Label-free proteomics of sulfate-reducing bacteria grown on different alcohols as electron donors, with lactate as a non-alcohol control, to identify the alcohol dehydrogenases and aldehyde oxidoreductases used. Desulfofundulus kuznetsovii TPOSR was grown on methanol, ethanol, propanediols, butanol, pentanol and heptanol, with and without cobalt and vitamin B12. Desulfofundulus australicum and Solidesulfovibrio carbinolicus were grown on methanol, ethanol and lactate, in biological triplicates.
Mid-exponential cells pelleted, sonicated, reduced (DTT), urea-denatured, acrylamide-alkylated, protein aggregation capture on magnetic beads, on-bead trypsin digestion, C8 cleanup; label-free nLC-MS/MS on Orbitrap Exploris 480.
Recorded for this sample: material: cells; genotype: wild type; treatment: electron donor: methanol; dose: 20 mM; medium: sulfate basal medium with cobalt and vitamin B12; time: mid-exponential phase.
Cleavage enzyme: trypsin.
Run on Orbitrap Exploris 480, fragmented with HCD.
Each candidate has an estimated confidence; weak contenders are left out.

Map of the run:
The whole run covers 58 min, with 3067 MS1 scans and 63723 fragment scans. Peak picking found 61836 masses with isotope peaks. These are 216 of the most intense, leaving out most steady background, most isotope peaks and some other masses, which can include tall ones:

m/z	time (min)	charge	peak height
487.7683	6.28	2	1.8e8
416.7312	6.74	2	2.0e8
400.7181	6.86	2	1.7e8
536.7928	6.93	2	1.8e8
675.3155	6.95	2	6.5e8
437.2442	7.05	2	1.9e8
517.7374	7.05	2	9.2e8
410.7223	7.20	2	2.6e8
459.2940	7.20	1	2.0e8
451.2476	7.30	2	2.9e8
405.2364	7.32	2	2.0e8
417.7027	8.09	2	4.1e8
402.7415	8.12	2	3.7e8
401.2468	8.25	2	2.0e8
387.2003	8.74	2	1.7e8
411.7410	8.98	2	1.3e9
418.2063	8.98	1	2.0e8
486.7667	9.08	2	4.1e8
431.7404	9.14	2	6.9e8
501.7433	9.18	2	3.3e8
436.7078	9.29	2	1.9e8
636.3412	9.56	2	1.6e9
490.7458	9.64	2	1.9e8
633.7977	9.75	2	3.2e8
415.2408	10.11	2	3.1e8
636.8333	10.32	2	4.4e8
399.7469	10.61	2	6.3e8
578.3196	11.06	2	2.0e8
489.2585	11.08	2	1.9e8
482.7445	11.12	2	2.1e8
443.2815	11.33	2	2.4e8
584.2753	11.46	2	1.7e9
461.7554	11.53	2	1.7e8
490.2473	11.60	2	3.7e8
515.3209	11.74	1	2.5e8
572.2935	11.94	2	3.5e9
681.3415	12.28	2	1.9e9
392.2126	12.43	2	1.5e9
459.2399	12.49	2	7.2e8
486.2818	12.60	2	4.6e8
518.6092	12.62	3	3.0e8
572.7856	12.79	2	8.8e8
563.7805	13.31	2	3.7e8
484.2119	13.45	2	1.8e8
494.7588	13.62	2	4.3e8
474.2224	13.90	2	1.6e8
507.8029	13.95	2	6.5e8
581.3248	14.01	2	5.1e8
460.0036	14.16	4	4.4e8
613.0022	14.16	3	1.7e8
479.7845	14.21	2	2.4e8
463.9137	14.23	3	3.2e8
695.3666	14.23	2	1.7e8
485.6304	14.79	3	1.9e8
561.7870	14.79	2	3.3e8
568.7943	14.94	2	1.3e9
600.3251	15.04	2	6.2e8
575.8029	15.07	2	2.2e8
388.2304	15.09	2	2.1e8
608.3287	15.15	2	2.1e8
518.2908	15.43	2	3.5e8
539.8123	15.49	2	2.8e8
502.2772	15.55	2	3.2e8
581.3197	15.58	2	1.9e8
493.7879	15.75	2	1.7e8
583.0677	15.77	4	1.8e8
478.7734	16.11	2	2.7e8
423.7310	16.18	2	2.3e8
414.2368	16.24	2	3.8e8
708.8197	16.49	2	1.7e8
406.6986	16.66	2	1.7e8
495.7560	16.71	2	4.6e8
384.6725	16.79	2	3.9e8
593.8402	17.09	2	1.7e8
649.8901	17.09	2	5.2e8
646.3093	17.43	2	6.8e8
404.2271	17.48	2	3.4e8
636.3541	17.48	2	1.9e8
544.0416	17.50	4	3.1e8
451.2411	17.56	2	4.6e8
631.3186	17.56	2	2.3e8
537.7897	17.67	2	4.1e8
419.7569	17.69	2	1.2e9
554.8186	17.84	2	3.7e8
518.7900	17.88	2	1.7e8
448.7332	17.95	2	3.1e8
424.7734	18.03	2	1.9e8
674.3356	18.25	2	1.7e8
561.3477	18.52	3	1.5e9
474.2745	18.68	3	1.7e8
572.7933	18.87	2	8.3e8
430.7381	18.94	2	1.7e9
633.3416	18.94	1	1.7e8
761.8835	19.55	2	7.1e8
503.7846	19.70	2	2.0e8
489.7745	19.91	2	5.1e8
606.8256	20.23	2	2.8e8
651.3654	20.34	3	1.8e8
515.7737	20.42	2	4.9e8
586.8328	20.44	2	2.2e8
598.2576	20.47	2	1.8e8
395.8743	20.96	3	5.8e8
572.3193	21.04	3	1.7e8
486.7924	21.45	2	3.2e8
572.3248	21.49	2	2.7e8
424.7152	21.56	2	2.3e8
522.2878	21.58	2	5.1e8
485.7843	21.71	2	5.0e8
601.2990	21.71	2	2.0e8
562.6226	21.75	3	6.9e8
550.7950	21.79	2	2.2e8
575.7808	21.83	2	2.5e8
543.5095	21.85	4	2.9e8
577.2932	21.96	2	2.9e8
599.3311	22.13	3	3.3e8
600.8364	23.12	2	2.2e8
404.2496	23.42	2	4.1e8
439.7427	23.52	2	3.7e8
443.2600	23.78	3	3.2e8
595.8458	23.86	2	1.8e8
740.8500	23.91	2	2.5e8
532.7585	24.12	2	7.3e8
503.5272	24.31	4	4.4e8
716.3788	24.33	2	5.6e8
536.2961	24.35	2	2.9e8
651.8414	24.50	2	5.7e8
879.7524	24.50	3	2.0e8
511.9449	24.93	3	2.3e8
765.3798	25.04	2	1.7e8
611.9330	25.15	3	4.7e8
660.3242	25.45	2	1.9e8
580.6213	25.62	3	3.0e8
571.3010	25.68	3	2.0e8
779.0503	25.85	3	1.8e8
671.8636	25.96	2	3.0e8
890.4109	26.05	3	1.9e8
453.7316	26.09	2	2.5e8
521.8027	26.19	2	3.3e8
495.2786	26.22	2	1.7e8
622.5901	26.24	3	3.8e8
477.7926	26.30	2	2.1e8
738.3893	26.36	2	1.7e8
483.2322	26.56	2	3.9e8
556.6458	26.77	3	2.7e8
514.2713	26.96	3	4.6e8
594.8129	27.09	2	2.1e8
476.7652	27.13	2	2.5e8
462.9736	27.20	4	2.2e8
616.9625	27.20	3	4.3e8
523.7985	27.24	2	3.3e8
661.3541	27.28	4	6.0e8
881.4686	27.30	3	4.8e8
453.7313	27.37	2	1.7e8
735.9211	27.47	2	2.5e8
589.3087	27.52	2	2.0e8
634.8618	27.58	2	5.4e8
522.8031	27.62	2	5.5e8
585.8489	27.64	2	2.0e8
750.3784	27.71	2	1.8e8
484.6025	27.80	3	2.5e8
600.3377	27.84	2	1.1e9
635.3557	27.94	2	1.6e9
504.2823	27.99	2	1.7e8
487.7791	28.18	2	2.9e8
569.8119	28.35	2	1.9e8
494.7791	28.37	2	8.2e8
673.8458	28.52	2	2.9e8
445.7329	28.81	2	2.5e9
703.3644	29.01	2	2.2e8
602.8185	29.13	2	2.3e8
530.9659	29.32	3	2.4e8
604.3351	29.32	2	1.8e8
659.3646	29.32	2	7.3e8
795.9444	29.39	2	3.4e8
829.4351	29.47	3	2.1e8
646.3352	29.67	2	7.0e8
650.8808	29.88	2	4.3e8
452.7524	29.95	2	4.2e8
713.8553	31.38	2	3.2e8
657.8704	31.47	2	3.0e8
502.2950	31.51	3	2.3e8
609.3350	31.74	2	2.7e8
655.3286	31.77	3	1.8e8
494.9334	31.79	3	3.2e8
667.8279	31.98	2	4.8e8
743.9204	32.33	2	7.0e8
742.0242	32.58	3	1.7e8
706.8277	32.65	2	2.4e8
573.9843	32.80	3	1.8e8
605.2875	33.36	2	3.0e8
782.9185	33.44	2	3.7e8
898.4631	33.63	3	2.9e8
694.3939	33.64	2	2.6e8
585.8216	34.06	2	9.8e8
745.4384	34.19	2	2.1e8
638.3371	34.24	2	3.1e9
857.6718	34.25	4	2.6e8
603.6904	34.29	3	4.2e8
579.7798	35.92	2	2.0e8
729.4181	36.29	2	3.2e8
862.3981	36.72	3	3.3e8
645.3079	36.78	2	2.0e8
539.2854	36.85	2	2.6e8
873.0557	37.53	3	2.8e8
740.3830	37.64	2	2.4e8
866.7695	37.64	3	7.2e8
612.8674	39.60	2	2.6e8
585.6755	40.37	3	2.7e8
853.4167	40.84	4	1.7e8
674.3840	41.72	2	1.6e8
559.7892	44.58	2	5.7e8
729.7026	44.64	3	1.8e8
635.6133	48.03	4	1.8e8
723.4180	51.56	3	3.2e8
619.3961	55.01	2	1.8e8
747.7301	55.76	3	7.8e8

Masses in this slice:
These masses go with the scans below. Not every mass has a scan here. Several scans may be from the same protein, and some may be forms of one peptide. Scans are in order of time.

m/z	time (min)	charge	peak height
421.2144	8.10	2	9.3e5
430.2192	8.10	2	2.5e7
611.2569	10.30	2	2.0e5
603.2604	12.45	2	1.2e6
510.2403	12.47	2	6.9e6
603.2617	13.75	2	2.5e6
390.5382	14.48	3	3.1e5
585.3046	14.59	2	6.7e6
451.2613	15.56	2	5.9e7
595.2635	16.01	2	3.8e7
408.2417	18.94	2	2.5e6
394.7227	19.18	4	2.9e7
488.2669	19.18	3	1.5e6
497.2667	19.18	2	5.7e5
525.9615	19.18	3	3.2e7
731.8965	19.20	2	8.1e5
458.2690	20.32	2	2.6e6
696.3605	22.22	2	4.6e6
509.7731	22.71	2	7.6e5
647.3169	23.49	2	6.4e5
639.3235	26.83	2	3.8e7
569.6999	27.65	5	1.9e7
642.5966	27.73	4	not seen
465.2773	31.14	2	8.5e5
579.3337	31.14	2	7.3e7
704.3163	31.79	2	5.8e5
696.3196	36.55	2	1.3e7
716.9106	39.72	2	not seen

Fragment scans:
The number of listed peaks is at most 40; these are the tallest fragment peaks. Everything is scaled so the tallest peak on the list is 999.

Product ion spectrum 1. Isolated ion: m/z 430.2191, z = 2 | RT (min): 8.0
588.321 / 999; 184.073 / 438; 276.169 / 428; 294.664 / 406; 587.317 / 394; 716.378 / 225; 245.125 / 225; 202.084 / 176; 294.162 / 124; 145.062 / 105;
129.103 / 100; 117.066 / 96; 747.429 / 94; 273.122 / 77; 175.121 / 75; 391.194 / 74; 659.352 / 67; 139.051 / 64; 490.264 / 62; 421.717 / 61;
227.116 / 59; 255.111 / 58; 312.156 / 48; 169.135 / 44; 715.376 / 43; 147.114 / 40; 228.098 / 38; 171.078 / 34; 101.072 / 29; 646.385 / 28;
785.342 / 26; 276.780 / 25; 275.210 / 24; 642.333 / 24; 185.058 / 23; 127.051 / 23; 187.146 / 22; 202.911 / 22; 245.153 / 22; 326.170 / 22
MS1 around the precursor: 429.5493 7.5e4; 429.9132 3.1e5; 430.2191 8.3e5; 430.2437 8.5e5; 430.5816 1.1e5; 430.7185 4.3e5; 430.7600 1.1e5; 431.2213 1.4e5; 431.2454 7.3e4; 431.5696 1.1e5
Explained peaks: 175.12 [y1 +R] | 276.17 [y2 +T] | 391.19 [y3 +D] | 490.26 [y4 +V] | 587.32 [y5 +P] | 294.16 [y5++] | 715.38 [y7 +GA] | 145.06 [b2 +GS] | 202.08 [b3 +G] | 273.12 [b4 +A] | 127.05 [b2-H2O] | 184.07 [b3-H2O] | 255.11 [b4-H2O] | 117.07 [a2] | 245.13 [a4] | 312.16 [internal-PVD]
Likeliest peptide: GSGAPVDTR
Confidence: 99%
Protein: NADH-quinone oxidoreductase subunit D (nuoD, A0A4P6HLG8, Solidesulfovibrio carbinolicus)

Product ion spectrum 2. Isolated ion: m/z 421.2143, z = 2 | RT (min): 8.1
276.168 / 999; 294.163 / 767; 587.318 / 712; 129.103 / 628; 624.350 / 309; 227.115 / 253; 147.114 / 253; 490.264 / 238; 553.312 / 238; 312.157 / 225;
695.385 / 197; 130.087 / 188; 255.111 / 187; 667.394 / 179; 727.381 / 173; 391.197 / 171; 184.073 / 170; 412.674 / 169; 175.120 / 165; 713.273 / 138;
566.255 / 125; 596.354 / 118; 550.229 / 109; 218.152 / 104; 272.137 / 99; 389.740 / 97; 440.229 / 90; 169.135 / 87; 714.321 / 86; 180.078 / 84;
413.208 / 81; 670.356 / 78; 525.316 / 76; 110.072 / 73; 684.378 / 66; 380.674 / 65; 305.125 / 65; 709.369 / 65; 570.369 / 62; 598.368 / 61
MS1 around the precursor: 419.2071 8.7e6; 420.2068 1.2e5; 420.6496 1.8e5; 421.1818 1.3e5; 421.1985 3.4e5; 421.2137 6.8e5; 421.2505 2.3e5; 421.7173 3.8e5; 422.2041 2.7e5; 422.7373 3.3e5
Relative to scan 1, the neutral mass is about 18.01 Da lighter. Recurring here: scan 1's y1, y2, y3, y4, y5 and y5++. Shifted by that mass: that scan's b3 to 184.07, b4 to 255.11.
Explained peaks: 175.12 [y1 +R] | 276.17 [y2 +T] | 391.20 [y3 +D] | 490.26 [y4 +V] | 587.32 [y5 +P] | 294.16 [y5++] | 184.07 [b3 +GS(-h2o)G] | 255.11 [b4 +A] | 566.26 [b7 +PVD] | 227.12 [a4] | 312.16 [internal-PVD] | 413.21 [internal-PVDT]
Likeliest peptide: GS(-h2o)GAPVDTR
Confidence: 80%
Protein: NADH-quinone oxidoreductase subunit D (nuoD, A0A4P6HLG8, Solidesulfovibrio carbinolicus), if the peptide is right

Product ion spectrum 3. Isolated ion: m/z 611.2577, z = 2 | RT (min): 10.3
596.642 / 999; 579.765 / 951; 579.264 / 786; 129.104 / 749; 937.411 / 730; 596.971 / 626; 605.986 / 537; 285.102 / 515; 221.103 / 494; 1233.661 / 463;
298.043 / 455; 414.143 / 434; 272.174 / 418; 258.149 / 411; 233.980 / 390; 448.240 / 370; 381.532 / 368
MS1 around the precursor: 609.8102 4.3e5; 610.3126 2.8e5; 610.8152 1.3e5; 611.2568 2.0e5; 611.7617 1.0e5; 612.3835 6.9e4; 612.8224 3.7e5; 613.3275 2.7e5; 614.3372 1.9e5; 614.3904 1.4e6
Explained peaks: 937.41 [y7] | 285.10 [b2 +M(ox)H] | 414.14 [b3 +E] | 129.10 [y1-H2O] | 258.15 [y2-NH3] | 221.10 [b2-CH4SO]
Likeliest peptide: M(ox)HEWM(ox)AEQK
Confidence: 90%
Protein: NADH-quinone oxidoreductase subunit D (nuoD, A0A4P6HLG8, Solidesulfovibrio carbinolicus)

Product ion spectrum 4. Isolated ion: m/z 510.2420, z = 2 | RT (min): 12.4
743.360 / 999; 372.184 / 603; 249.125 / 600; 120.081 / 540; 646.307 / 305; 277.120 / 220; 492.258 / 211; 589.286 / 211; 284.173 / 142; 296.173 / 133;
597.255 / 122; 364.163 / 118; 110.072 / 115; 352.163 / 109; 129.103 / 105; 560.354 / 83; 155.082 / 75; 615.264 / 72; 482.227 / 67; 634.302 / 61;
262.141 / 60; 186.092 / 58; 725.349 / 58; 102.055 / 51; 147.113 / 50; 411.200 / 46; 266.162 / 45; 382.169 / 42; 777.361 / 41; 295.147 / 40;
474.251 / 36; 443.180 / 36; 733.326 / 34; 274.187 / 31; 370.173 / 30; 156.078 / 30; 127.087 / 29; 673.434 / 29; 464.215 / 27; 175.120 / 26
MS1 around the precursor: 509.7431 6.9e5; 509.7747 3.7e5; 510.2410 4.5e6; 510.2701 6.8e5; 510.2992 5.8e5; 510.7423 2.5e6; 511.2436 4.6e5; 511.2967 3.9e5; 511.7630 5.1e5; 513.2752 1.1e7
Explained peaks: 147.11 [y1 +K] | 262.14 [y2 +D] | 589.29 [y5 +PTE] | 295.15 [y5++] | 646.31 [y6 +G] | 743.36 [y7 +P] | 372.18 [y7++] | 277.12 [b2 +FE] | 129.10 [y1-H2O] | 725.35 [y7-H2O] | 249.13 [a2] | 127.09 [internal-PG-CO] | 155.08 [internal-PG] | 443.18 [internal-PTED] | 482.23 [internal-PGPTE] | 597.26 [internal-PGPTED] | 102.06 [immonium E] | 120.08 [immonium F]
Likeliest peptide: FEPGPTEDK
Confidence: 99%
Protein: NADH-quinone oxidoreductase subunit D (nuoD, A0A4P6HLG8, Solidesulfovibrio carbinolicus)

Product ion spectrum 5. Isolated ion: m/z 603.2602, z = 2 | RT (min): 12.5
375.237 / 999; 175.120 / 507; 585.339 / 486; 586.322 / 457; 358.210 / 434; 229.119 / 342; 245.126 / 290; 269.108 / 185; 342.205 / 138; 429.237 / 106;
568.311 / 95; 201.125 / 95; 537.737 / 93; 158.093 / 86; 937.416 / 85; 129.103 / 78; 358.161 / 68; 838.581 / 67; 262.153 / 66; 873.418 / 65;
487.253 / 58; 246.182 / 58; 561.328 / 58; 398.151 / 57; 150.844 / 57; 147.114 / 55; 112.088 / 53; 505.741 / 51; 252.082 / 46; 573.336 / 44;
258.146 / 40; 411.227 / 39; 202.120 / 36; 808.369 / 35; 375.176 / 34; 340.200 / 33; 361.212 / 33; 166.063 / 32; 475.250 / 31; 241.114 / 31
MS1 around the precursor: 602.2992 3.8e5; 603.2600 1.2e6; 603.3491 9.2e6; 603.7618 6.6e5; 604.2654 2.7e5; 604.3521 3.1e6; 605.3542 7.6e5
Against scan 3, the neutral mass is about 15.99 Da lighter. Shared peaks include that scan's y7. Shifted by that mass: that scan's b2 to 269.11, b3 to 398.15.
Explained peaks: 147.11 [y1 +K] | 475.25 [y4 +AEQ] | 808.37 [y6 +WM(ox)] | 937.42 [y7 +E] | 537.74 [y8++ +H] | 269.11 [b2 +MH] | 398.15 [b3 +E] | 129.10 [y1-H2O] | 258.15 [y2-NH3] | 873.42 [y7-CH4SO] | 505.74 [y8-CH4SO++] | 241.11 [a2]
Likeliest peptide: MHEWM(ox)AEQK
Confidence: 99%
Protein: NADH-quinone oxidoreductase subunit D (nuoD, A0A4P6HLG8, Solidesulfovibrio carbinolicus)

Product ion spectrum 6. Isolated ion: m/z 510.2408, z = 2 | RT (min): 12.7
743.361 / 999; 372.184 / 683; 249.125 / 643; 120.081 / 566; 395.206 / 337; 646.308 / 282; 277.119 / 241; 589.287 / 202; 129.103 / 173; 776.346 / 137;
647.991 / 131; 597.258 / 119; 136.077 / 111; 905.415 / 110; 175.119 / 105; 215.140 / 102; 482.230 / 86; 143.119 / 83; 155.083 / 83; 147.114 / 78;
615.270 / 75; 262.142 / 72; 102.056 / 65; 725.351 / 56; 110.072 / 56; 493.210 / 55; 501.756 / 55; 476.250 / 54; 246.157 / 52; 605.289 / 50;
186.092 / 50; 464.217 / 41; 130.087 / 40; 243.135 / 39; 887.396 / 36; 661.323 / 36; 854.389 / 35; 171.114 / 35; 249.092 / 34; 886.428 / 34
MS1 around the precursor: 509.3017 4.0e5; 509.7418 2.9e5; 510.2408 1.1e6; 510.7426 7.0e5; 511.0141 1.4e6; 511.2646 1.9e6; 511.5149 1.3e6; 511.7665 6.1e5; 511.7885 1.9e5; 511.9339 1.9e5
Same precursor as scan 4 and at about the same time. Shared peaks include that scan's b2, y1, y2, y5, y6, y7 and y7++.
Explained peaks: 147.11 [y1 +K] | 262.14 [y2 +D] | 589.29 [y5 +PTE] | 646.31 [y6 +G] | 743.36 [y7 +P] | 372.18 [y7++] | 277.12 [b2 +FE] | 129.10 [y1-H2O] | 130.09 [y1-NH3] | 725.35 [y7-H2O] | 854.39 [y8-H2O] | 249.13 [a2] | 155.08 [internal-PG] | 482.23 [internal-PGPTE] | 597.26 [internal-PGPTED] | 102.06 [immonium E] | 120.08 [immonium F]
Likeliest peptide: FEPGPTEDK
Confidence: 99%
Protein: NADH-quinone oxidoreductase subunit D (nuoD, A0A4P6HLG8, Solidesulfovibrio carbinolicus)

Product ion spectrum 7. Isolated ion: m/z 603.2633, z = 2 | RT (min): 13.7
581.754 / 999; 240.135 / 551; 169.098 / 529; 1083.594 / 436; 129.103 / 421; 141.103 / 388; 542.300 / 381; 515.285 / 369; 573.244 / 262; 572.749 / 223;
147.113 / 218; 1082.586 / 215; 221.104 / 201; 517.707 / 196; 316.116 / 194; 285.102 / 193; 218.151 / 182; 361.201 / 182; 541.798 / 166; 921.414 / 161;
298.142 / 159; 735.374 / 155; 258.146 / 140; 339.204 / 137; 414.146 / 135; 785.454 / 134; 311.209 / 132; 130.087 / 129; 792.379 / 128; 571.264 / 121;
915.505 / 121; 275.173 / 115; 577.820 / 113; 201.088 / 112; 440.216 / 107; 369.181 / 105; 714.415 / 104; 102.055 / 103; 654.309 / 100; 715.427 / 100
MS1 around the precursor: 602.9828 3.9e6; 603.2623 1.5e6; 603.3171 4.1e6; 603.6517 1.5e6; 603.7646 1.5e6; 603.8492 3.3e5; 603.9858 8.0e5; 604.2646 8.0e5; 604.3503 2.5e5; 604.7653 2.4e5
Compared with scan 3, this peptide measures about 15.99 Da lighter. The peaks in common include that scan's b2 and b3. Moved by the same mass: that scan's y7 to 921.41.
Explained peaks: 147.11 [y1 +K] | 275.17 [y2 +Q] | 792.38 [y6] | 921.41 [y7 +E] | 285.10 [b2 +M(ox)H] | 414.15 [b3 +E] | 129.10 [y1-H2O] | 130.09 [y1-NH3] | 258.15 [y2-NH3] | 221.10 [b2-CH4SO] | 571.26 [prec-CH4SO++] | 102.06 [immonium E]
Likeliest peptide: M(ox)HEWMAEQK
Confidence: 90%
Protein: NADH-quinone oxidoreductase subunit D (nuoD, A0A4P6HLG8, Solidesulfovibrio carbinolicus)

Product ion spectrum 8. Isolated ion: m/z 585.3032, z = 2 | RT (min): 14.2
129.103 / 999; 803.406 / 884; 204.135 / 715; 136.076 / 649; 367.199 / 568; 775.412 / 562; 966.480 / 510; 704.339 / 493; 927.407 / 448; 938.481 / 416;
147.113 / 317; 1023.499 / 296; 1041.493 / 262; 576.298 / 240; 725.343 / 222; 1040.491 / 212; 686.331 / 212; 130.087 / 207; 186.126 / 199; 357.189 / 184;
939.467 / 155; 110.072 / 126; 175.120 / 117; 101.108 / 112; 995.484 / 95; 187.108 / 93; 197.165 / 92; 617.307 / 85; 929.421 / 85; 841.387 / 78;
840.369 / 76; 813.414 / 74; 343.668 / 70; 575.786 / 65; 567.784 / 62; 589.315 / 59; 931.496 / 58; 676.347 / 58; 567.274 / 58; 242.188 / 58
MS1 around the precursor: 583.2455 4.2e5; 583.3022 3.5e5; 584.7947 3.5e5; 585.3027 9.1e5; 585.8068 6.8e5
Explained peaks: 147.11 [y1 +K] | 204.14 [y2 +G] | 367.20 [y3 +Y] | 813.41 [y7] | 357.19 [b3 +RAE] | 617.31 [b5 +PY] | 704.34 [b6 +S] | 803.41 [b7 +V] | 966.48 [b8 +Y] | 1023.50 [b9 +G] | 129.10 [y1-H2O] | 130.09 [y1-NH3] | 186.13 [y2-H2O] | 187.11 [y2-NH3] | 995.48 [y9-H2O] | 686.33 [b6-H2O] | 343.67 [b6-H2O++] | 589.32 [a5] | 676.35 [a6] | 775.41 [a7] | 938.48 [a8] | 576.30 [prec-H2O++] | 101.11 [immonium K] | 136.08 [immonium Y]
Likeliest peptide: RAEPYSVYGK
Confidence: 99%
Protein: NADH-quinone oxidoreductase subunit D (nuoD, A0A4P6HLG8, Solidesulfovibrio carbinolicus)

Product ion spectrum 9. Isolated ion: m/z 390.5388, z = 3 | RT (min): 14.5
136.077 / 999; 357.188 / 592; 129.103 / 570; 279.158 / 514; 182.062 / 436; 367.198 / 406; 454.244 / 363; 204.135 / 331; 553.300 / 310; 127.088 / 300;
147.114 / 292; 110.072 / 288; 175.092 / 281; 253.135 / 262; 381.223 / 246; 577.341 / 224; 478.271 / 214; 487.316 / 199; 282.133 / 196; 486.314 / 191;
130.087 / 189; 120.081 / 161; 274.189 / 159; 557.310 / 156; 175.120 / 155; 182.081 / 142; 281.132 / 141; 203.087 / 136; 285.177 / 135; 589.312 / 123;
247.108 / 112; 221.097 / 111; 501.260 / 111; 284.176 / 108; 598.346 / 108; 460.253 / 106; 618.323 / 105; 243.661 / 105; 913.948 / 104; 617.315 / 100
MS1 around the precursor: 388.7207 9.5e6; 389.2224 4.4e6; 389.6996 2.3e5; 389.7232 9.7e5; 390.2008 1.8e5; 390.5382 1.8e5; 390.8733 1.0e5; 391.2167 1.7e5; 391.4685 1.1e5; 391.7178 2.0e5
Same neutral mass as scan 8, in a different charge state and at about the same time. Shared peaks include scan 8's b3, b5, y1, y2 and y3.
Explained peaks: 147.11 [y1 +K] | 204.14 [y2 +G] | 367.20 [y3 +Y] | 553.30 [y5 +SV] | 357.19 [b3 +RAE] | 454.24 [b4 +P] | 617.32 [b5 +Y] | 129.10 [y1-H2O] | 130.09 [y1-NH3] | 589.31 [a5] | 136.08 [immonium Y]
Likeliest peptide: RAEPYSVYGK
Confidence: 99%
Protein: NADH-quinone oxidoreductase subunit D (nuoD, A0A4P6HLG8, Solidesulfovibrio carbinolicus)

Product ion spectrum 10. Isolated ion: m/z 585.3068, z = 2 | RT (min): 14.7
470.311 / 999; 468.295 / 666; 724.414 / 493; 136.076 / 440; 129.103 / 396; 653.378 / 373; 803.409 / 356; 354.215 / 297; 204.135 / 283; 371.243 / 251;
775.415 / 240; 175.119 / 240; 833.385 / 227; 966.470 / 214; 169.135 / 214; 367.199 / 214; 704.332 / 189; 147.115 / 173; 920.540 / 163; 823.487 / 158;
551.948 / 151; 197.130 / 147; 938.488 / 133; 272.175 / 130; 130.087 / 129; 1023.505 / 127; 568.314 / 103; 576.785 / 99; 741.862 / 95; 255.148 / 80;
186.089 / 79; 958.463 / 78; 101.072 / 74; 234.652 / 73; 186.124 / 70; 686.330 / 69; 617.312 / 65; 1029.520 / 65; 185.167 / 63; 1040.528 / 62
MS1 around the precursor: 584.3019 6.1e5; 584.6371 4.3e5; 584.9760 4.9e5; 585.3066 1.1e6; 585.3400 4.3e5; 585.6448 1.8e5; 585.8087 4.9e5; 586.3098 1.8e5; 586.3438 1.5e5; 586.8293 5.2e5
Same neutral mass as scan 9, in a different charge state and at about the same time. Recurring here: scan 9's b5, y1, y2 and y3.
Explained peaks: 147.12 [y1 +K] | 204.14 [y2 +G] | 367.20 [y3 +Y] | 617.31 [b5] | 704.33 [b6 +S] | 803.41 [b7 +V] | 966.47 [b8 +Y] | 1023.51 [b9 +G] | 129.10 [y1-H2O] | 130.09 [y1-NH3] | 186.12 [y2-H2O] | 686.33 [b6-H2O] | 775.42 [a7] | 576.79 [prec-NH3++] | 136.08 [immonium Y]
Likeliest peptide: RAEPYSVYGK
Confidence: 99%
Protein: NADH-quinone oxidoreductase subunit D (nuoD, A0A4P6HLG8, Solidesulfovibrio carbinolicus)

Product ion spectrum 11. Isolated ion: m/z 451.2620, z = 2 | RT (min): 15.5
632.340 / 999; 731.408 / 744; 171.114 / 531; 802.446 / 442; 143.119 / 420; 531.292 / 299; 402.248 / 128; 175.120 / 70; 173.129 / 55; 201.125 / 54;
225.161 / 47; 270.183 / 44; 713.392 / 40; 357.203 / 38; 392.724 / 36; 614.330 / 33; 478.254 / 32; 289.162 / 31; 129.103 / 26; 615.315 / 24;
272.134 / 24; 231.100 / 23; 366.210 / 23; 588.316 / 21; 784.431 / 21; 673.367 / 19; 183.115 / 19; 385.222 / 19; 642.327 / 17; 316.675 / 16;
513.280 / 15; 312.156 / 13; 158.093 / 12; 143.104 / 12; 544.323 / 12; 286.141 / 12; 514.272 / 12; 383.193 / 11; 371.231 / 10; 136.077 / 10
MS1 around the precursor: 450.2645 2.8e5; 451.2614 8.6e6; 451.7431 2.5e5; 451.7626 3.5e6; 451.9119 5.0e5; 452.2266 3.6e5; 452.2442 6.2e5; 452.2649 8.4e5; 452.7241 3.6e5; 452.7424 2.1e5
Explained peaks: 175.12 [y1 +R] | 289.16 [y2 +N] | 402.25 [y3 +L] | 531.29 [y4 +E] | 632.34 [y5 +T] | 316.68 [y5++] | 731.41 [y6 +V] | 366.21 [y6++] | 802.45 [y7 +A] | 171.11 [b2 +VA] | 270.18 [b3 +V] | 371.23 [b4 +T] | 158.09 [y1-NH3] | 272.13 [y2-NH3] | 385.22 [y3-NH3] | 513.28 [y4-H2O] | 614.33 [y5-H2O] | 615.32 [y5-NH3] | 713.39 [y6-H2O] | 357.20 [y6-H2O++] | 784.43 [y7-H2O] | 392.72 [y7-H2O++] | 143.12 [a2] | 173.13 [internal-VT-CO] | 183.12 [internal-VT-H2O] | 201.13 [internal-VT] | 231.10 [internal-TE]
Likeliest peptide: VAVTELNR
Confidence: 99%
Protein: NADH-quinone oxidoreductase subunit D (nuoD, A0A4P6HLG8, Solidesulfovibrio carbinolicus)

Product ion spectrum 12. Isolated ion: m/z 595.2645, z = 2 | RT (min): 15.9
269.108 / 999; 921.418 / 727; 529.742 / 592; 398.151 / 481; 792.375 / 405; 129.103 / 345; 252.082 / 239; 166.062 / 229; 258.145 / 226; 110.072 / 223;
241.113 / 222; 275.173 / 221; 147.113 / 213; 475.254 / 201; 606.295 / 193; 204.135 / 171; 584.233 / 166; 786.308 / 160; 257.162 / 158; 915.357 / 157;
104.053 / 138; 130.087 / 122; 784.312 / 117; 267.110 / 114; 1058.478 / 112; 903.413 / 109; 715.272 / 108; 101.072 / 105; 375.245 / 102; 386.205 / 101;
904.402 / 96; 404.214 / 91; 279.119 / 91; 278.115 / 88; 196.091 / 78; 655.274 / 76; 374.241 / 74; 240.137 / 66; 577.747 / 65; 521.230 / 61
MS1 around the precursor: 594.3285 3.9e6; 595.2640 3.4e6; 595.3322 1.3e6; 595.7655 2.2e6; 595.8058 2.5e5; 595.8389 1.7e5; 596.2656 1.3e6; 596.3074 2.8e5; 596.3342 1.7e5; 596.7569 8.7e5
Relative to scan 5, the neutral mass is about 15.99 Da lighter. The peaks in common include that scan's b2, b3, y1 and y4. Shifted by that mass, divided by the ion's charge: scan 5's y6 to 792.38, y7 to 921.42, y8++ to 529.74.
Explained peaks: 147.11 [y1 +K] | 275.17 [y2 +Q] | 404.21 [y3 +E] | 475.25 [y4 +A] | 606.30 [y5 +M] | 792.38 [y6 +W] | 921.42 [y7 +E] | 1058.48 [y8 +H] | 529.74 [y8++] | 269.11 [b2 +MH] | 398.15 [b3 +E] | 584.23 [b4 +W] | 715.27 [b5 +M] | 786.31 [b6 +A] | 915.36 [b7 +E] | 129.10 [y1-H2O] | 130.09 [y1-NH3] | 257.16 [y2-H2O] | 258.15 [y2-NH3] | 386.21 [y3-H2O] | 903.41 [y7-H2O] | 521.23 [y8-NH3++] | 241.11 [a2] | 267.11 [internal-HE] | 101.07 [immonium Q] | 104.05 [immonium M] | 110.07 [immonium H]
Likeliest peptide: MHEWMAEQK
Confidence: 99%
Protein: NADH-quinone oxidoreductase subunit D (nuoD, A0A4P6HLG8, Solidesulfovibrio carbinolicus)

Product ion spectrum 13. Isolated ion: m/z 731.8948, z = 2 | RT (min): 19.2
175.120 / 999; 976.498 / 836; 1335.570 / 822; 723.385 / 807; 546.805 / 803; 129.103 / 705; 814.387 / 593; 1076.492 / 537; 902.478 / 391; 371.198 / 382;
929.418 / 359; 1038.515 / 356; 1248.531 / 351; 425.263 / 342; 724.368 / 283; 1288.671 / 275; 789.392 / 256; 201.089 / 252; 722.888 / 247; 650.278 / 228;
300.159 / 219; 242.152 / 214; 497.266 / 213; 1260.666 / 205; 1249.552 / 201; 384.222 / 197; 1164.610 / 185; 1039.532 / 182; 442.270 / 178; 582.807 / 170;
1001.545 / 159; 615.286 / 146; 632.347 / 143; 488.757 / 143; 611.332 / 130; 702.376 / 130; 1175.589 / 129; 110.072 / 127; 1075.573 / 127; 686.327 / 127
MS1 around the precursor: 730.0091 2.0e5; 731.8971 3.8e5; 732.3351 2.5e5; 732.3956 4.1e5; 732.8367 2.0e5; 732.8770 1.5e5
Explained peaks: 175.12 [y1 +R] | 425.26 [y3 +HI] | 611.33 [y5 +GE] | 384.22 [y6++ +R] | 497.27 [y8++ +PE] | 546.81 [y9++ +V] | 242.15 [b3 +AGI] | 371.20 [b4 +E] | 1038.52 [b10] | 1175.59 [b11 +H] | 1288.67 [b12 +I] | 976.50 [y8-NH3] | 488.76 [y8-NH3++] | 1075.57 [y9-NH3] | 722.89 [prec-H2O++] | 723.39 [prec-NH3++] | 300.16 [internal-GIE] | 110.07 [immonium H]
Likeliest peptide: AGIEVPERGEHIR
Confidence: 99%
Protein: NADH-quinone oxidoreductase subunit D (nuoD, A0A4P6HLG8, Solidesulfovibrio carbinolicus)

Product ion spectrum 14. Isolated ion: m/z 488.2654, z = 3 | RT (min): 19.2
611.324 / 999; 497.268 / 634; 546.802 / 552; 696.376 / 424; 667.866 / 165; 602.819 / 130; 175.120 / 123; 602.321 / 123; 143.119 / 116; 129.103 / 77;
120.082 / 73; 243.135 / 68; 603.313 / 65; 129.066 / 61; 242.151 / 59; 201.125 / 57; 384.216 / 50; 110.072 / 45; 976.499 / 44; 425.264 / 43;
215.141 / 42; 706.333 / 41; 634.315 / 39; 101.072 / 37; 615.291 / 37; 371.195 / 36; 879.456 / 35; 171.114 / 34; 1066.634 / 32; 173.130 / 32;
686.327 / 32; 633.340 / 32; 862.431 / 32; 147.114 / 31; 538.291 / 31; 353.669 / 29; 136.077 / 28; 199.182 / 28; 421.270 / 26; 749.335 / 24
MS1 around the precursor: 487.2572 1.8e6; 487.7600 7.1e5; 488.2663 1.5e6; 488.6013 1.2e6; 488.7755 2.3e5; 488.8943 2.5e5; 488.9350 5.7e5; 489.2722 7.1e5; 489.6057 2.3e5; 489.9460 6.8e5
The same neutral mass as scan 13, in a different charge state and at about the same time. Shared peaks include scan 13's b3, b4, y1, y3, y5, y6++, y8++ and y9++.
Explained peaks: 175.12 [y1 +R] | 425.26 [y3 +HI] | 611.32 [y5 +GE] | 384.22 [y6++ +R] | 497.27 [y8++ +PE] | 546.80 [y9++ +V] | 667.87 [y11++ +IE] | 696.38 [y12++ +G] | 129.07 [b2 +AG] | 242.15 [b3 +I] | 371.20 [b4 +E] | 976.50 [y8-NH3] | 538.29 [y9-NH3++] | 602.32 [y10-H2O++] | 101.07 [a2] | 143.12 [internal-GI-CO] | 171.11 [internal-GI] | 215.14 [internal-IE-CO] | 243.14 [internal-IE] | 706.33 [internal-PERGEH] | 110.07 [immonium H] | 602.82 [y10-H2O++ iso1]
Likeliest peptide: AGIEVPERGEHIR
Confidence: 99%
Protein: NADH-quinone oxidoreductase subunit D (nuoD, A0A4P6HLG8, Solidesulfovibrio carbinolicus)

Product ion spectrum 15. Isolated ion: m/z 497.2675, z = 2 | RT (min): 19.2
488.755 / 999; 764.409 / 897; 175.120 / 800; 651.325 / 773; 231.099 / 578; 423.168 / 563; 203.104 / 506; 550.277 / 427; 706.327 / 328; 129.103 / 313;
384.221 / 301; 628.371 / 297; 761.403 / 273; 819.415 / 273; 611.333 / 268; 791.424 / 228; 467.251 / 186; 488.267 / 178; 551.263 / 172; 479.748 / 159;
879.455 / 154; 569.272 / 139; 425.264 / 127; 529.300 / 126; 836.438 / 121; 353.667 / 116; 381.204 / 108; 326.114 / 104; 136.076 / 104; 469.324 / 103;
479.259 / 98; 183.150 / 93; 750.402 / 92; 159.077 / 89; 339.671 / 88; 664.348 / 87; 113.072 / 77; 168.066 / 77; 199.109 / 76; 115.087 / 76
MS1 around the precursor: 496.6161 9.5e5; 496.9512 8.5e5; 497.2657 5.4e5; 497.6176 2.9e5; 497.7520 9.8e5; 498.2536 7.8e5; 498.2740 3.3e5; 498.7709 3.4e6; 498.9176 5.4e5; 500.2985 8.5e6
Relative to scan 14, the neutral mass is about 469.25 Da lighter. The two peak together, so the shorter may have broken off the longer in the ion source. Recurring here: that scan's y1, y3, y5 and y6++.
Explained peaks: 175.12 [y1 +R] | 425.26 [y3 +HI] | 611.33 [y5 +GE] | 384.22 [y6++ +R] | 569.27 [b5] | 706.33 [b6 +H] | 353.67 [b6++] | 819.42 [b7 +I] | 750.40 [y6-NH3] | 879.46 [y7-NH3] | 551.26 [b5-H2O] | 199.11 [a2] | 791.42 [a7] | 488.27 [prec-H2O++] | 488.76 [prec-NH3++]
Likeliest peptide: PERGEHIR
Confidence: 98%
Protein: NADH-quinone oxidoreductase subunit D (nuoD, A0A4P6HLG8, Solidesulfovibrio carbinolicus)

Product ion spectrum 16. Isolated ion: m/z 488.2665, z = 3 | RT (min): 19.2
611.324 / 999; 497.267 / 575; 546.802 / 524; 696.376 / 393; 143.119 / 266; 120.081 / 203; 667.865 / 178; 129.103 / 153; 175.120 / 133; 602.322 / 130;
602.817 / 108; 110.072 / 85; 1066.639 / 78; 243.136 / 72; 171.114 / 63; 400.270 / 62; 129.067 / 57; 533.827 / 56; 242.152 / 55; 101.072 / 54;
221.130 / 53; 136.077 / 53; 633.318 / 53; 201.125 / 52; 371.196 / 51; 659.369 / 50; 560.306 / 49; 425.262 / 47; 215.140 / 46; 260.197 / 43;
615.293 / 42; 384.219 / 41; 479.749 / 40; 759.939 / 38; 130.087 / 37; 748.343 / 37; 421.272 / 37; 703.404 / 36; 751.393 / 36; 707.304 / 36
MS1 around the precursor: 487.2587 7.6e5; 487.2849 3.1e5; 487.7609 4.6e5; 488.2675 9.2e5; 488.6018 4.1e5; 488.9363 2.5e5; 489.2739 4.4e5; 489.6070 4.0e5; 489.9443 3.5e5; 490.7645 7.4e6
Same neutral mass as scan 13, at another charge and at about the same time. Shared peaks include that scan's b3, b4, y1, y3, y5, y6++, y8++ and y9++.
Explained peaks: 175.12 [y1 +R] | 425.26 [y3 +HI] | 611.32 [y5 +GE] | 384.22 [y6++ +R] | 497.27 [y8++ +PE] | 546.80 [y9++ +V] | 667.87 [y11++ +IE] | 696.38 [y12++ +G] | 129.07 [b2 +AG] | 242.15 [b3 +I] | 371.20 [b4 +E] | 602.32 [y10-H2O++] | 101.07 [a2] | 143.12 [internal-GI-CO] | 171.11 [internal-GI] | 215.14 [internal-IE-CO] | 243.14 [internal-IE] | 110.07 [immonium H]
Likeliest peptide: AGIEVPERGEHIR
Confidence: 99%
Protein: NADH-quinone oxidoreductase subunit D (nuoD, A0A4P6HLG8, Solidesulfovibrio carbinolicus)

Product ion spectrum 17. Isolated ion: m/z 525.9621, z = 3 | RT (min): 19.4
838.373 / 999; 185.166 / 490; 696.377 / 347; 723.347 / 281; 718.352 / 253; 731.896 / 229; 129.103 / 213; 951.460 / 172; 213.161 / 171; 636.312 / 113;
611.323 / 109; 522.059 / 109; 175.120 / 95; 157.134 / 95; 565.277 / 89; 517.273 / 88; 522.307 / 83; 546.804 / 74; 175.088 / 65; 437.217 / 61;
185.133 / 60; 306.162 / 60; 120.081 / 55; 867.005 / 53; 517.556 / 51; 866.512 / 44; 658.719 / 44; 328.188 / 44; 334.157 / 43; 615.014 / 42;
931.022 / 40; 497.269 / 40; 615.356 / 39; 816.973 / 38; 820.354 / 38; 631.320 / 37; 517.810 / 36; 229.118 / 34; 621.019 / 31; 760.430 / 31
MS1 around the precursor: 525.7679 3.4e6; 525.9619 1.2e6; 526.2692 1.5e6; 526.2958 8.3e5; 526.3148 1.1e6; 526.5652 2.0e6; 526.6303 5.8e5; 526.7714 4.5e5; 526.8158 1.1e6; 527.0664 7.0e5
Compared with scan 16, this peptide measures about 113.09 Da heavier. The two peak together, so the shorter may have broken off the longer in the ion source. Shared peaks include scan 16's y1, y5, y8++, y9++ and y12++.
Explained peaks: 175.12 [y1 +R] | 611.32 [y5] | 306.16 [y5++] | 497.27 [y8++ +PER] | 546.80 [y9++ +V] | 696.38 [y12++ +GIE] | 731.90 [y13++ +A] | 157.13 [a2]
Likeliest peptide: LAGIEVPERGEHIR
Confidence: 90%
Protein: NADH-quinone oxidoreductase subunit D (nuoD, A0A4P6HLG8, Solidesulfovibrio carbinolicus)
Probably co-isolated: VLDSAQFDR (2+, m/z 525.77): 213.16 [b2] | 328.19 [b3] | 437.22 [y3] | 565.28 [y4] | 636.31 [y5] | 723.35 [y6] | 838.37 [y7] | 951.46 [y8]

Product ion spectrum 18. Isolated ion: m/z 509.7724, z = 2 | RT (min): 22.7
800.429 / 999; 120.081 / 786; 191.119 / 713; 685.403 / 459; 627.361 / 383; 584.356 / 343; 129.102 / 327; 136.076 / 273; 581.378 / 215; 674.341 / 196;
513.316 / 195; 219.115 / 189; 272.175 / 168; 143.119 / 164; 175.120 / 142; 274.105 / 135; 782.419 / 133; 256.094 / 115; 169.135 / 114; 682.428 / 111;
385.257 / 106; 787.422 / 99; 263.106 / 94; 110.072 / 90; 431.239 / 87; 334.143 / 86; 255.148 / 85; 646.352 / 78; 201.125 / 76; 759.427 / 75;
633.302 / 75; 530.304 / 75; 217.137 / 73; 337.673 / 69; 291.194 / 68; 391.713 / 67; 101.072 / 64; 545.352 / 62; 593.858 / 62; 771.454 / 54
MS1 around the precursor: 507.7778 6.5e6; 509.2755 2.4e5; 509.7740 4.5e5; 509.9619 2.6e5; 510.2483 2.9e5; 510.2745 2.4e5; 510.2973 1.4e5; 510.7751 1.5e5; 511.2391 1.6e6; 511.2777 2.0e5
Explained peaks: 175.12 [y1 +R] | 272.18 [y2 +P] | 385.26 [y3 +L] | 513.32 [y4 +Q] | 584.36 [y5 +A] | 685.40 [y6 +T] | 800.43 [y7 +D] | 219.12 [b2 +AF] | 334.14 [b3 +D] | 255.15 [y2-NH3] | 782.42 [y7-H2O] | 391.71 [y7-H2O++] | 191.12 [a2] | 263.11 [internal-FD] | 101.07 [immonium Q] | 120.08 [immonium F]
Likeliest peptide: AFDTAQLPR
Confidence: 99%
Protein: NADH-quinone oxidoreductase subunit D (nuoD, A0A4P6HLG8, Solidesulfovibrio carbinolicus)

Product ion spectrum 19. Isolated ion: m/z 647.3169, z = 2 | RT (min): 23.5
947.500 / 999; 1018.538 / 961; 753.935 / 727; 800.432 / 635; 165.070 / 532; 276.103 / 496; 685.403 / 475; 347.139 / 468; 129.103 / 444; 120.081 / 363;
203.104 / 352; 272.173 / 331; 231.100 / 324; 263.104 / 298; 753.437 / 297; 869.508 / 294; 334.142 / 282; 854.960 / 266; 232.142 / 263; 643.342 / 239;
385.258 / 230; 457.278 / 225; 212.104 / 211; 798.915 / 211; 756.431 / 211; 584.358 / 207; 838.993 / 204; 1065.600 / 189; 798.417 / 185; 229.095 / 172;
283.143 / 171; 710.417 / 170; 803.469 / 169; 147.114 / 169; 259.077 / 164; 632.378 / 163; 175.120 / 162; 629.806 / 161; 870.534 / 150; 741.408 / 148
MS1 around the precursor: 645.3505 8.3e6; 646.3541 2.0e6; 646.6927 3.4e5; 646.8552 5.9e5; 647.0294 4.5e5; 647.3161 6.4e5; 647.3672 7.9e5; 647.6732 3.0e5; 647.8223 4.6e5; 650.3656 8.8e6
Compared with scan 18, the neutral mass is about 275.09 Da heavier. Recurring here: scan 18's y1, y2, y3, y5, y6 and y7.
Explained peaks: 175.12 [y1 +R] | 272.17 [y2 +P] | 385.26 [y3 +L] | 584.36 [y5 +AQ] | 685.40 [y6 +T] | 800.43 [y7 +D] | 947.50 [y8 +F] | 1018.54 [y9 +A] | 276.10 [b2 +M(ox)Q] | 347.14 [b3 +A] | 212.10 [b2-CH4SO] | 259.08 [b2-NH3] | 283.14 [b3-CH4SO] | 263.10 [internal-FD] | 334.14 [internal-AFD] | 120.08 [immonium F]
Likeliest peptide: M(ox)QAFDTAQLPR
Confidence: 99%
Protein: NADH-quinone oxidoreductase subunit D (nuoD, A0A4P6HLG8, Solidesulfovibrio carbinolicus)

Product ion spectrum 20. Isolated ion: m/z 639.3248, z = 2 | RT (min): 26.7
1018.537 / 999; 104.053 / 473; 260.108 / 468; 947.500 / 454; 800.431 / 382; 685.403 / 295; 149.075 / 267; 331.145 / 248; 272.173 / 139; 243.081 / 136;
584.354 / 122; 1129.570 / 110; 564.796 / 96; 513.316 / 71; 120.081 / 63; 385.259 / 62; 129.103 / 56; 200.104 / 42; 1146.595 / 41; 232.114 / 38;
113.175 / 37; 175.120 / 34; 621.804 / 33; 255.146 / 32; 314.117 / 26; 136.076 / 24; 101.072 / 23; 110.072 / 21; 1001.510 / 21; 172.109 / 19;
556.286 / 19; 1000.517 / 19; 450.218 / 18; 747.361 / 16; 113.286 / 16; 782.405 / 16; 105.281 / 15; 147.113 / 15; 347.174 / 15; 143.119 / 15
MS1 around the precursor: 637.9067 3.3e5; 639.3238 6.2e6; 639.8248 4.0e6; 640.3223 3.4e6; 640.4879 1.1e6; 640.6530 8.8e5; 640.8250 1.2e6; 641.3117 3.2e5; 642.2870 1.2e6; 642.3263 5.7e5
Against scan 19, the neutral mass is about 15.98 Da lighter. The peaks in common include that scan's y1, y2, y3, y5, y6, y7, y8 and y9.
Explained peaks: 175.12 [y1 +R] | 272.17 [y2 +P] | 385.26 [y3 +L] | 513.32 [y4 +Q] | 584.35 [y5 +A] | 685.40 [y6 +T] | 800.43 [y7 +D] | 947.50 [y8 +F] | 1018.54 [y9 +A] | 1146.60 [y10 +Q] | 260.11 [b2 +MQ] | 331.15 [b3 +A] | 255.15 [y2-NH3] | 1000.52 [y9-H2O] | 1001.51 [y9-NH3] | 1129.57 [y10-NH3] | 564.80 [y10-H2O++] | 243.08 [b2-NH3] | 314.12 [b3-NH3] | 232.11 [a2] | 172.11 [internal-QA-CO] | 200.10 [internal-QA] | 347.17 [internal-QAF] | 101.07 [immonium Q] | 104.05 [immonium M] | 120.08 [immonium F]
Likeliest peptide: MQAFDTAQLPR
Confidence: 99%
Protein: NADH-quinone oxidoreductase subunit D (nuoD, A0A4P6HLG8, Solidesulfovibrio carbinolicus)

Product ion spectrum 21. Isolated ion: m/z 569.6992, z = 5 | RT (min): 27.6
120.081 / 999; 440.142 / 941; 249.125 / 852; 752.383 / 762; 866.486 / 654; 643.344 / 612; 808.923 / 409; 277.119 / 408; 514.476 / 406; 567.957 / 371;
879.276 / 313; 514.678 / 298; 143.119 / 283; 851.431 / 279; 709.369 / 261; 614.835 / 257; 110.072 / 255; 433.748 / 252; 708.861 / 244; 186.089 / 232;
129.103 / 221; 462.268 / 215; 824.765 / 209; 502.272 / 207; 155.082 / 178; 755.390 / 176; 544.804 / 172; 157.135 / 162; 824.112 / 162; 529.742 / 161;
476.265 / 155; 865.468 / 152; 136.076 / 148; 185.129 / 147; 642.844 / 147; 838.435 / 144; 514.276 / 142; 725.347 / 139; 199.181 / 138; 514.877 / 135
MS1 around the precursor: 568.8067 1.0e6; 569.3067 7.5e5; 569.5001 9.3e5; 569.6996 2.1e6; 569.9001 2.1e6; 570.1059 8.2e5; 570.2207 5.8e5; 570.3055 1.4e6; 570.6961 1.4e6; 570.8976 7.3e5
Explained peaks: 866.49 [y8] | 433.75 [y8++] | 502.27 [y9++ +H] | 614.84 [y11++ +PQ] | 643.34 [y12++ +G] | 708.86 [y13++ +M] | 752.38 [y14++ +S] | 808.92 [y15++ +L] | 865.47 [y16++ +I] | 824.11 [y23+++] | 514.28 [y24^5 +P] | 277.12 [b2 +FE] | 249.13 [a2] | 155.08 [internal-PG] | 110.07 [immonium H] | 120.08 [immonium F] | 514.48 [y24^5 iso1] | 514.68 [y24^5 iso2] | 514.88 [y24^5 iso3] | 709.37 [y13++ iso1]
Likeliest peptide: FEPGPTEDKLILSMGPQHPSTHGVLR as its M+1 isotope
Confidence: 90%
Protein: NADH-quinone oxidoreductase subunit D (nuoD, A0A4P6HLG8, Solidesulfovibrio carbinolicus)

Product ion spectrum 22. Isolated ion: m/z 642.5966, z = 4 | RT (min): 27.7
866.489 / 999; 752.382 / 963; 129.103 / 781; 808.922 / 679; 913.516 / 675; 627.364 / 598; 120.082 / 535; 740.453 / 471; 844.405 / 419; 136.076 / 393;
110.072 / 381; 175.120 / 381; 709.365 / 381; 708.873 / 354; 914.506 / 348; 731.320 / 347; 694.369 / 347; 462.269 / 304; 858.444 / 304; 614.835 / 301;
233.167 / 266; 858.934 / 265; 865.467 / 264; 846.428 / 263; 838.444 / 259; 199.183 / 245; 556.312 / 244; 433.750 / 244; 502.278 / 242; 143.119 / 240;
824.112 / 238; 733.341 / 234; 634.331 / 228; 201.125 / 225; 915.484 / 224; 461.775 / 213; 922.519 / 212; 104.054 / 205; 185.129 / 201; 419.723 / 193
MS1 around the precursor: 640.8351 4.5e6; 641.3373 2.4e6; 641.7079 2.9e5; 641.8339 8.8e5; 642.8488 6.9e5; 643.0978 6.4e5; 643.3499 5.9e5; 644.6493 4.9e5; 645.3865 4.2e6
Explained peaks: 175.12 [y1 +R] | 866.49 [y8] | 433.75 [y8++] | 502.28 [y9++ +H] | 614.84 [y11++ +PQ] | 708.87 [y13++ +MG] | 752.38 [y14++ +S] | 808.92 [y15++ +L] | 865.47 [y16++ +I] | 824.11 [y23+++] | 838.44 [b8] | 419.72 [b8++] | 634.33 [y12-H2O++] | 201.13 [internal-LS] | 104.05 [immonium M] | 110.07 [immonium H]
Likeliest peptide: PGPTEDKLILSMGPQHPSTHGVLR
Confidence: 90%
Protein: NADH-quinone oxidoreductase subunit D (nuoD, A0A4P6HLG8, Solidesulfovibrio carbinolicus)

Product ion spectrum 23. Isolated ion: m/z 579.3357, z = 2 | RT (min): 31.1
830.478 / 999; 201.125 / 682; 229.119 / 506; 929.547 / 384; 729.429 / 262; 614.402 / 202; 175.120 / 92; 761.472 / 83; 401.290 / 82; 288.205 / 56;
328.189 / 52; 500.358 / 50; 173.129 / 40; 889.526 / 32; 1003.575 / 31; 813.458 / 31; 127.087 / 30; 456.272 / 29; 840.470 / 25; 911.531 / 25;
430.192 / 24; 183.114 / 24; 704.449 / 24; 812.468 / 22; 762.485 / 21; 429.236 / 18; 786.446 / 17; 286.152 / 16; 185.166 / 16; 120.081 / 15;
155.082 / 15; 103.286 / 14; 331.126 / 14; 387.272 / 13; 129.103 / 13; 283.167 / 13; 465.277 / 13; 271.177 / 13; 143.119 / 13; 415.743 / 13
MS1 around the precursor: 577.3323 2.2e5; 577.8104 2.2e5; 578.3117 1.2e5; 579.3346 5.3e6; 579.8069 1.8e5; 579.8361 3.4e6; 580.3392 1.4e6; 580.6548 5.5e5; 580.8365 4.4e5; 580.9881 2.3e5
Explained peaks: 175.12 [y1 +R] | 288.21 [y2 +L] | 401.29 [y3 +I] | 500.36 [y4 +V] | 614.40 [y5 +N] | 729.43 [y6 +D] | 830.48 [y7 +T] | 415.74 [y7++] | 929.55 [y8 +V] | 465.28 [y8++] | 229.12 [b2 +DL] | 328.19 [b3 +V] | 429.24 [b4 +T] | 271.18 [y2-NH3] | 812.47 [y7-H2O] | 813.46 [y7-NH3] | 911.53 [y8-H2O] | 456.27 [y8-H2O++] | 201.13 [a2] | 331.13 [internal-TDN]
Likeliest peptide: DLVTDNVILR
Confidence: 99%
Protein: NADH-quinone oxidoreductase subunit D (nuoD, A0A4P6HLG8, Solidesulfovibrio carbinolicus)

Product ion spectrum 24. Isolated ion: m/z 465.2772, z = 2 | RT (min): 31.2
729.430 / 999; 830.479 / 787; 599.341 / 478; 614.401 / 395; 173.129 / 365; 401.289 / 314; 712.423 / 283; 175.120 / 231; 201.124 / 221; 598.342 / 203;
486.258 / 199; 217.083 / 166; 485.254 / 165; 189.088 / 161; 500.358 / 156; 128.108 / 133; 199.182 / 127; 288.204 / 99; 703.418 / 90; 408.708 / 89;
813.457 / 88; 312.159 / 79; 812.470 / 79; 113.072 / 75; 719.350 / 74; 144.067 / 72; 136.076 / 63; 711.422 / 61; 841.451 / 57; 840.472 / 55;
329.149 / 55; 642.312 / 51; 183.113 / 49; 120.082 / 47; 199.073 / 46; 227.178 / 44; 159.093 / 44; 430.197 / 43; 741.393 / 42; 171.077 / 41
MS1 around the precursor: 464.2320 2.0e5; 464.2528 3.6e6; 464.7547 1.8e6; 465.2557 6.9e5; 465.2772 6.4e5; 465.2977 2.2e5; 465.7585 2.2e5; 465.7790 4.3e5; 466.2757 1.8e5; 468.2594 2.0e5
Against scan 23, this peptide measures about 228.12 Da lighter. The two peak together, so the shorter may have broken off the longer in the ion source. Recurring here: that scan's y1, y2, y3, y4, y5, y6 and y7. Shifted by that mass: that scan's b4 to 201.12 (b2 here).
Explained peaks: 175.12 [y1 +R] | 288.20 [y2 +L] | 401.29 [y3 +I] | 500.36 [y4 +V] | 614.40 [y5 +N] | 729.43 [y6 +D] | 830.48 [y7 +T] | 201.12 [b2 +VT] | 430.20 [b4 +DN] | 711.42 [y6-H2O] | 812.47 [y7-H2O] | 813.46 [y7-NH3] | 183.11 [b2-H2O] | 173.13 [a2] | 189.09 [internal-TD-CO] | 199.07 [internal-TD-H2O] | 199.18 [internal-IL-CO] | 217.08 [internal-TD] | 227.18 [internal-IL] | 329.15 [internal-DNV]
Likeliest peptide: VTDNVILR
Confidence: 99%
Protein: NADH-quinone oxidoreductase subunit D (nuoD, A0A4P6HLG8, Solidesulfovibrio carbinolicus)

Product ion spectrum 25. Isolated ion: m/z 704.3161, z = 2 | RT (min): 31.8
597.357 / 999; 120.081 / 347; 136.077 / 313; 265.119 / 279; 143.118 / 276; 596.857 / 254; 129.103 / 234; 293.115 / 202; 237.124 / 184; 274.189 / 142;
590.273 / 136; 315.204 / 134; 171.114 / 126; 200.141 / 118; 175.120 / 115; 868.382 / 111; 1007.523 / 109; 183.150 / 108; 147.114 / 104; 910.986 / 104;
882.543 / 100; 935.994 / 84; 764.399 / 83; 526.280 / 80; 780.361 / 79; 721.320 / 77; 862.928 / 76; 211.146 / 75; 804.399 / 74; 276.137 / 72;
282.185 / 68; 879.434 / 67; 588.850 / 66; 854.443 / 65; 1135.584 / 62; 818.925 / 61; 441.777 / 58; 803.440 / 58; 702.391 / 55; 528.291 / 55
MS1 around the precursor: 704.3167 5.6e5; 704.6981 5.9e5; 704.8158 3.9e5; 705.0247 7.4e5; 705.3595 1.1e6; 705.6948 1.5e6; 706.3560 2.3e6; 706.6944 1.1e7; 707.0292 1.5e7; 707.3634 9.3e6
Explained peaks: 175.12 [y1 +R] | 590.27 [y5] | 721.32 [y6 +M] | 868.38 [y7 +F] | 265.12 [b2 +TY] | 237.12 [a2] | 120.08 [immonium F] | 136.08 [immonium Y]
Likeliest peptide: TYFQFMPNM(ox)GR
Confidence: 98%
Protein: NADH-quinone oxidoreductase subunit D (nuoD, A0A4P6HLG8, Solidesulfovibrio carbinolicus)

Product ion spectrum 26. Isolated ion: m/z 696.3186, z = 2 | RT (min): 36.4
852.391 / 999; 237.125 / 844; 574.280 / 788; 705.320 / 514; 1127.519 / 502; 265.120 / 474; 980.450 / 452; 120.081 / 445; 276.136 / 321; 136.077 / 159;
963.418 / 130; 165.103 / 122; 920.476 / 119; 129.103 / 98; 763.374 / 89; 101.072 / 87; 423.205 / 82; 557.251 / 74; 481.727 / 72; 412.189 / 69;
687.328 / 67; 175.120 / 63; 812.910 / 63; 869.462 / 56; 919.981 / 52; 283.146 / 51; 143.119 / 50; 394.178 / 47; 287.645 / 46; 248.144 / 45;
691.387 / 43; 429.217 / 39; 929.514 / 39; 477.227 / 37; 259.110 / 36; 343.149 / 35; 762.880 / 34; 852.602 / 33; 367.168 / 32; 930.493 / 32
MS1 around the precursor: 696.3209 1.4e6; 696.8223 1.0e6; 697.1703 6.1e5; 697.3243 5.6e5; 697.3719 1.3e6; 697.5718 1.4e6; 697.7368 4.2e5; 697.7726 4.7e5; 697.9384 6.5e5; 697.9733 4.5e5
Against scan 25, the neutral mass is about 16.00 Da lighter. Recurring here: that scan's b2 and y1. Moved by the same mass: that scan's y5 to 574.28, y6 to 705.32, y7 to 852.39.
Explained peaks: 175.12 [y1 +R] | 477.23 [y4 +NMG] | 574.28 [y5 +P] | 287.65 [y5++] | 705.32 [y6 +M] | 852.39 [y7 +F] | 980.45 [y8 +Q] | 1127.52 [y9 +F] | 265.12 [b2 +TY] | 412.19 [b3 +F] | 557.25 [y5-NH3] | 963.42 [y8-NH3] | 394.18 [b3-H2O] | 237.13 [a2] | 276.14 [internal-FQ] | 423.21 [internal-FQF] | 101.07 [immonium Q] | 120.08 [immonium F] | 136.08 [immonium Y]
Likeliest peptide: TYFQFMPNMGR
Confidence: 99%
Protein: NADH-quinone oxidoreductase subunit D (nuoD, A0A4P6HLG8, Solidesulfovibrio carbinolicus)

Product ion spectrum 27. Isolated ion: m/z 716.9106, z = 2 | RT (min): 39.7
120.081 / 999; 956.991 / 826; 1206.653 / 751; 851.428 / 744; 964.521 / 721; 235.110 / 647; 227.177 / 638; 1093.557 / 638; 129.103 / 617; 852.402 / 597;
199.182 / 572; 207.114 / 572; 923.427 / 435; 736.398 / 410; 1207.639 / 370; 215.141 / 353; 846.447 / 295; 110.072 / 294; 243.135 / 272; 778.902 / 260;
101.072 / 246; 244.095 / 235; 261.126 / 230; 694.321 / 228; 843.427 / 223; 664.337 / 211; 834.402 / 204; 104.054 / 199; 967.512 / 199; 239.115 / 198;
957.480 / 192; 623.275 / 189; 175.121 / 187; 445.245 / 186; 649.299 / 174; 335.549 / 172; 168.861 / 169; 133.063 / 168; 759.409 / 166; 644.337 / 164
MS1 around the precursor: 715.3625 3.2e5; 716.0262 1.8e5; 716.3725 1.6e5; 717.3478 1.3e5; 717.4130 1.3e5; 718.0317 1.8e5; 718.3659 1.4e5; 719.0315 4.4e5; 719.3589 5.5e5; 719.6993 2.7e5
Explained peaks: 175.12 [y1 +R] | 736.40 [y6] | 851.43 [y7 +D] | 964.52 [y8 +L] | 1093.56 [y9 +E] | 1206.65 [y10 +L] | 227.18 [b2 +IL] | 834.40 [y7-NH3] | 199.18 [a2]
Likeliest peptide: ILLELDGEYIVR
Confidence: 99%
Protein: NADH-quinone oxidoreductase subunit D (nuoD, A0A4P6HLG8, Solidesulfovibrio carbinolicus)

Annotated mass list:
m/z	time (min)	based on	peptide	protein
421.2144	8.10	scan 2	GS(-h2o)GAPVDTR (uncertain)	nuoD, if the peptide is right
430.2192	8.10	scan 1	GSGAPVDTR	nuoD
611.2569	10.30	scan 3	M(ox)HEWM(ox)AEQK	nuoD
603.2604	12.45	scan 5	MHEWM(ox)AEQK	nuoD
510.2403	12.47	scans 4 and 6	FEPGPTEDK	nuoD
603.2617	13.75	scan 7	M(ox)HEWMAEQK	nuoD
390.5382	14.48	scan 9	RAEPYSVYGK	nuoD
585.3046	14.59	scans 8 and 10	RAEPYSVYGK	nuoD
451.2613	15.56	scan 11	VAVTELNR	nuoD
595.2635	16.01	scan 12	MHEWMAEQK	nuoD
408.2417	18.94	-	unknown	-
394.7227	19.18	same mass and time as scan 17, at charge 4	LAGIEVPERGEHIR	nuoD
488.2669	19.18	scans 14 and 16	AGIEVPERGEHIR	nuoD
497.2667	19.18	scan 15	PERGEHIR	nuoD
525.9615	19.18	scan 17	LAGIEVPERGEHIR	nuoD
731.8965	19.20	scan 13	AGIEVPERGEHIR	nuoD
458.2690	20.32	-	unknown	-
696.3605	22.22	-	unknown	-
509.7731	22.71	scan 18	AFDTAQLPR	nuoD
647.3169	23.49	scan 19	M(ox)QAFDTAQLPR	nuoD
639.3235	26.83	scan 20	MQAFDTAQLPR	nuoD
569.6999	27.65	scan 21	FEPGPTEDKLILSMGPQHPSTHGVLR as its M+1 isotope	nuoD
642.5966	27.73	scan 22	PGPTEDKLILSMGPQHPSTHGVLR	nuoD
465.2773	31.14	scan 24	VTDNVILR	nuoD
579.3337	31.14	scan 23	DLVTDNVILR	nuoD
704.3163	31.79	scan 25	TYFQFMPNM(ox)GR	nuoD
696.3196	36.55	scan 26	TYFQFMPNMGR	nuoD
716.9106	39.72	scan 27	ILLELDGEYIVR	nuoD

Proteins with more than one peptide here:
- Scans 1, 3, 4, 5, 6, 7, 8, 9, 10, 11, 12, 13, 14, 15, 16, 17, 18, 19, 20, 21, 22, 23, 24, 25, 26 and 27: 16 peptides of NADH-quinone oxidoreductase subunit D (nuoD, A0A4P6HLG8, Solidesulfovibrio carbinolicus). These scans cover residues 1-11, 18-55, 66-85, 105-126, 207-216 and 242-260 of its 385 residues. Scan 2 may belong here too.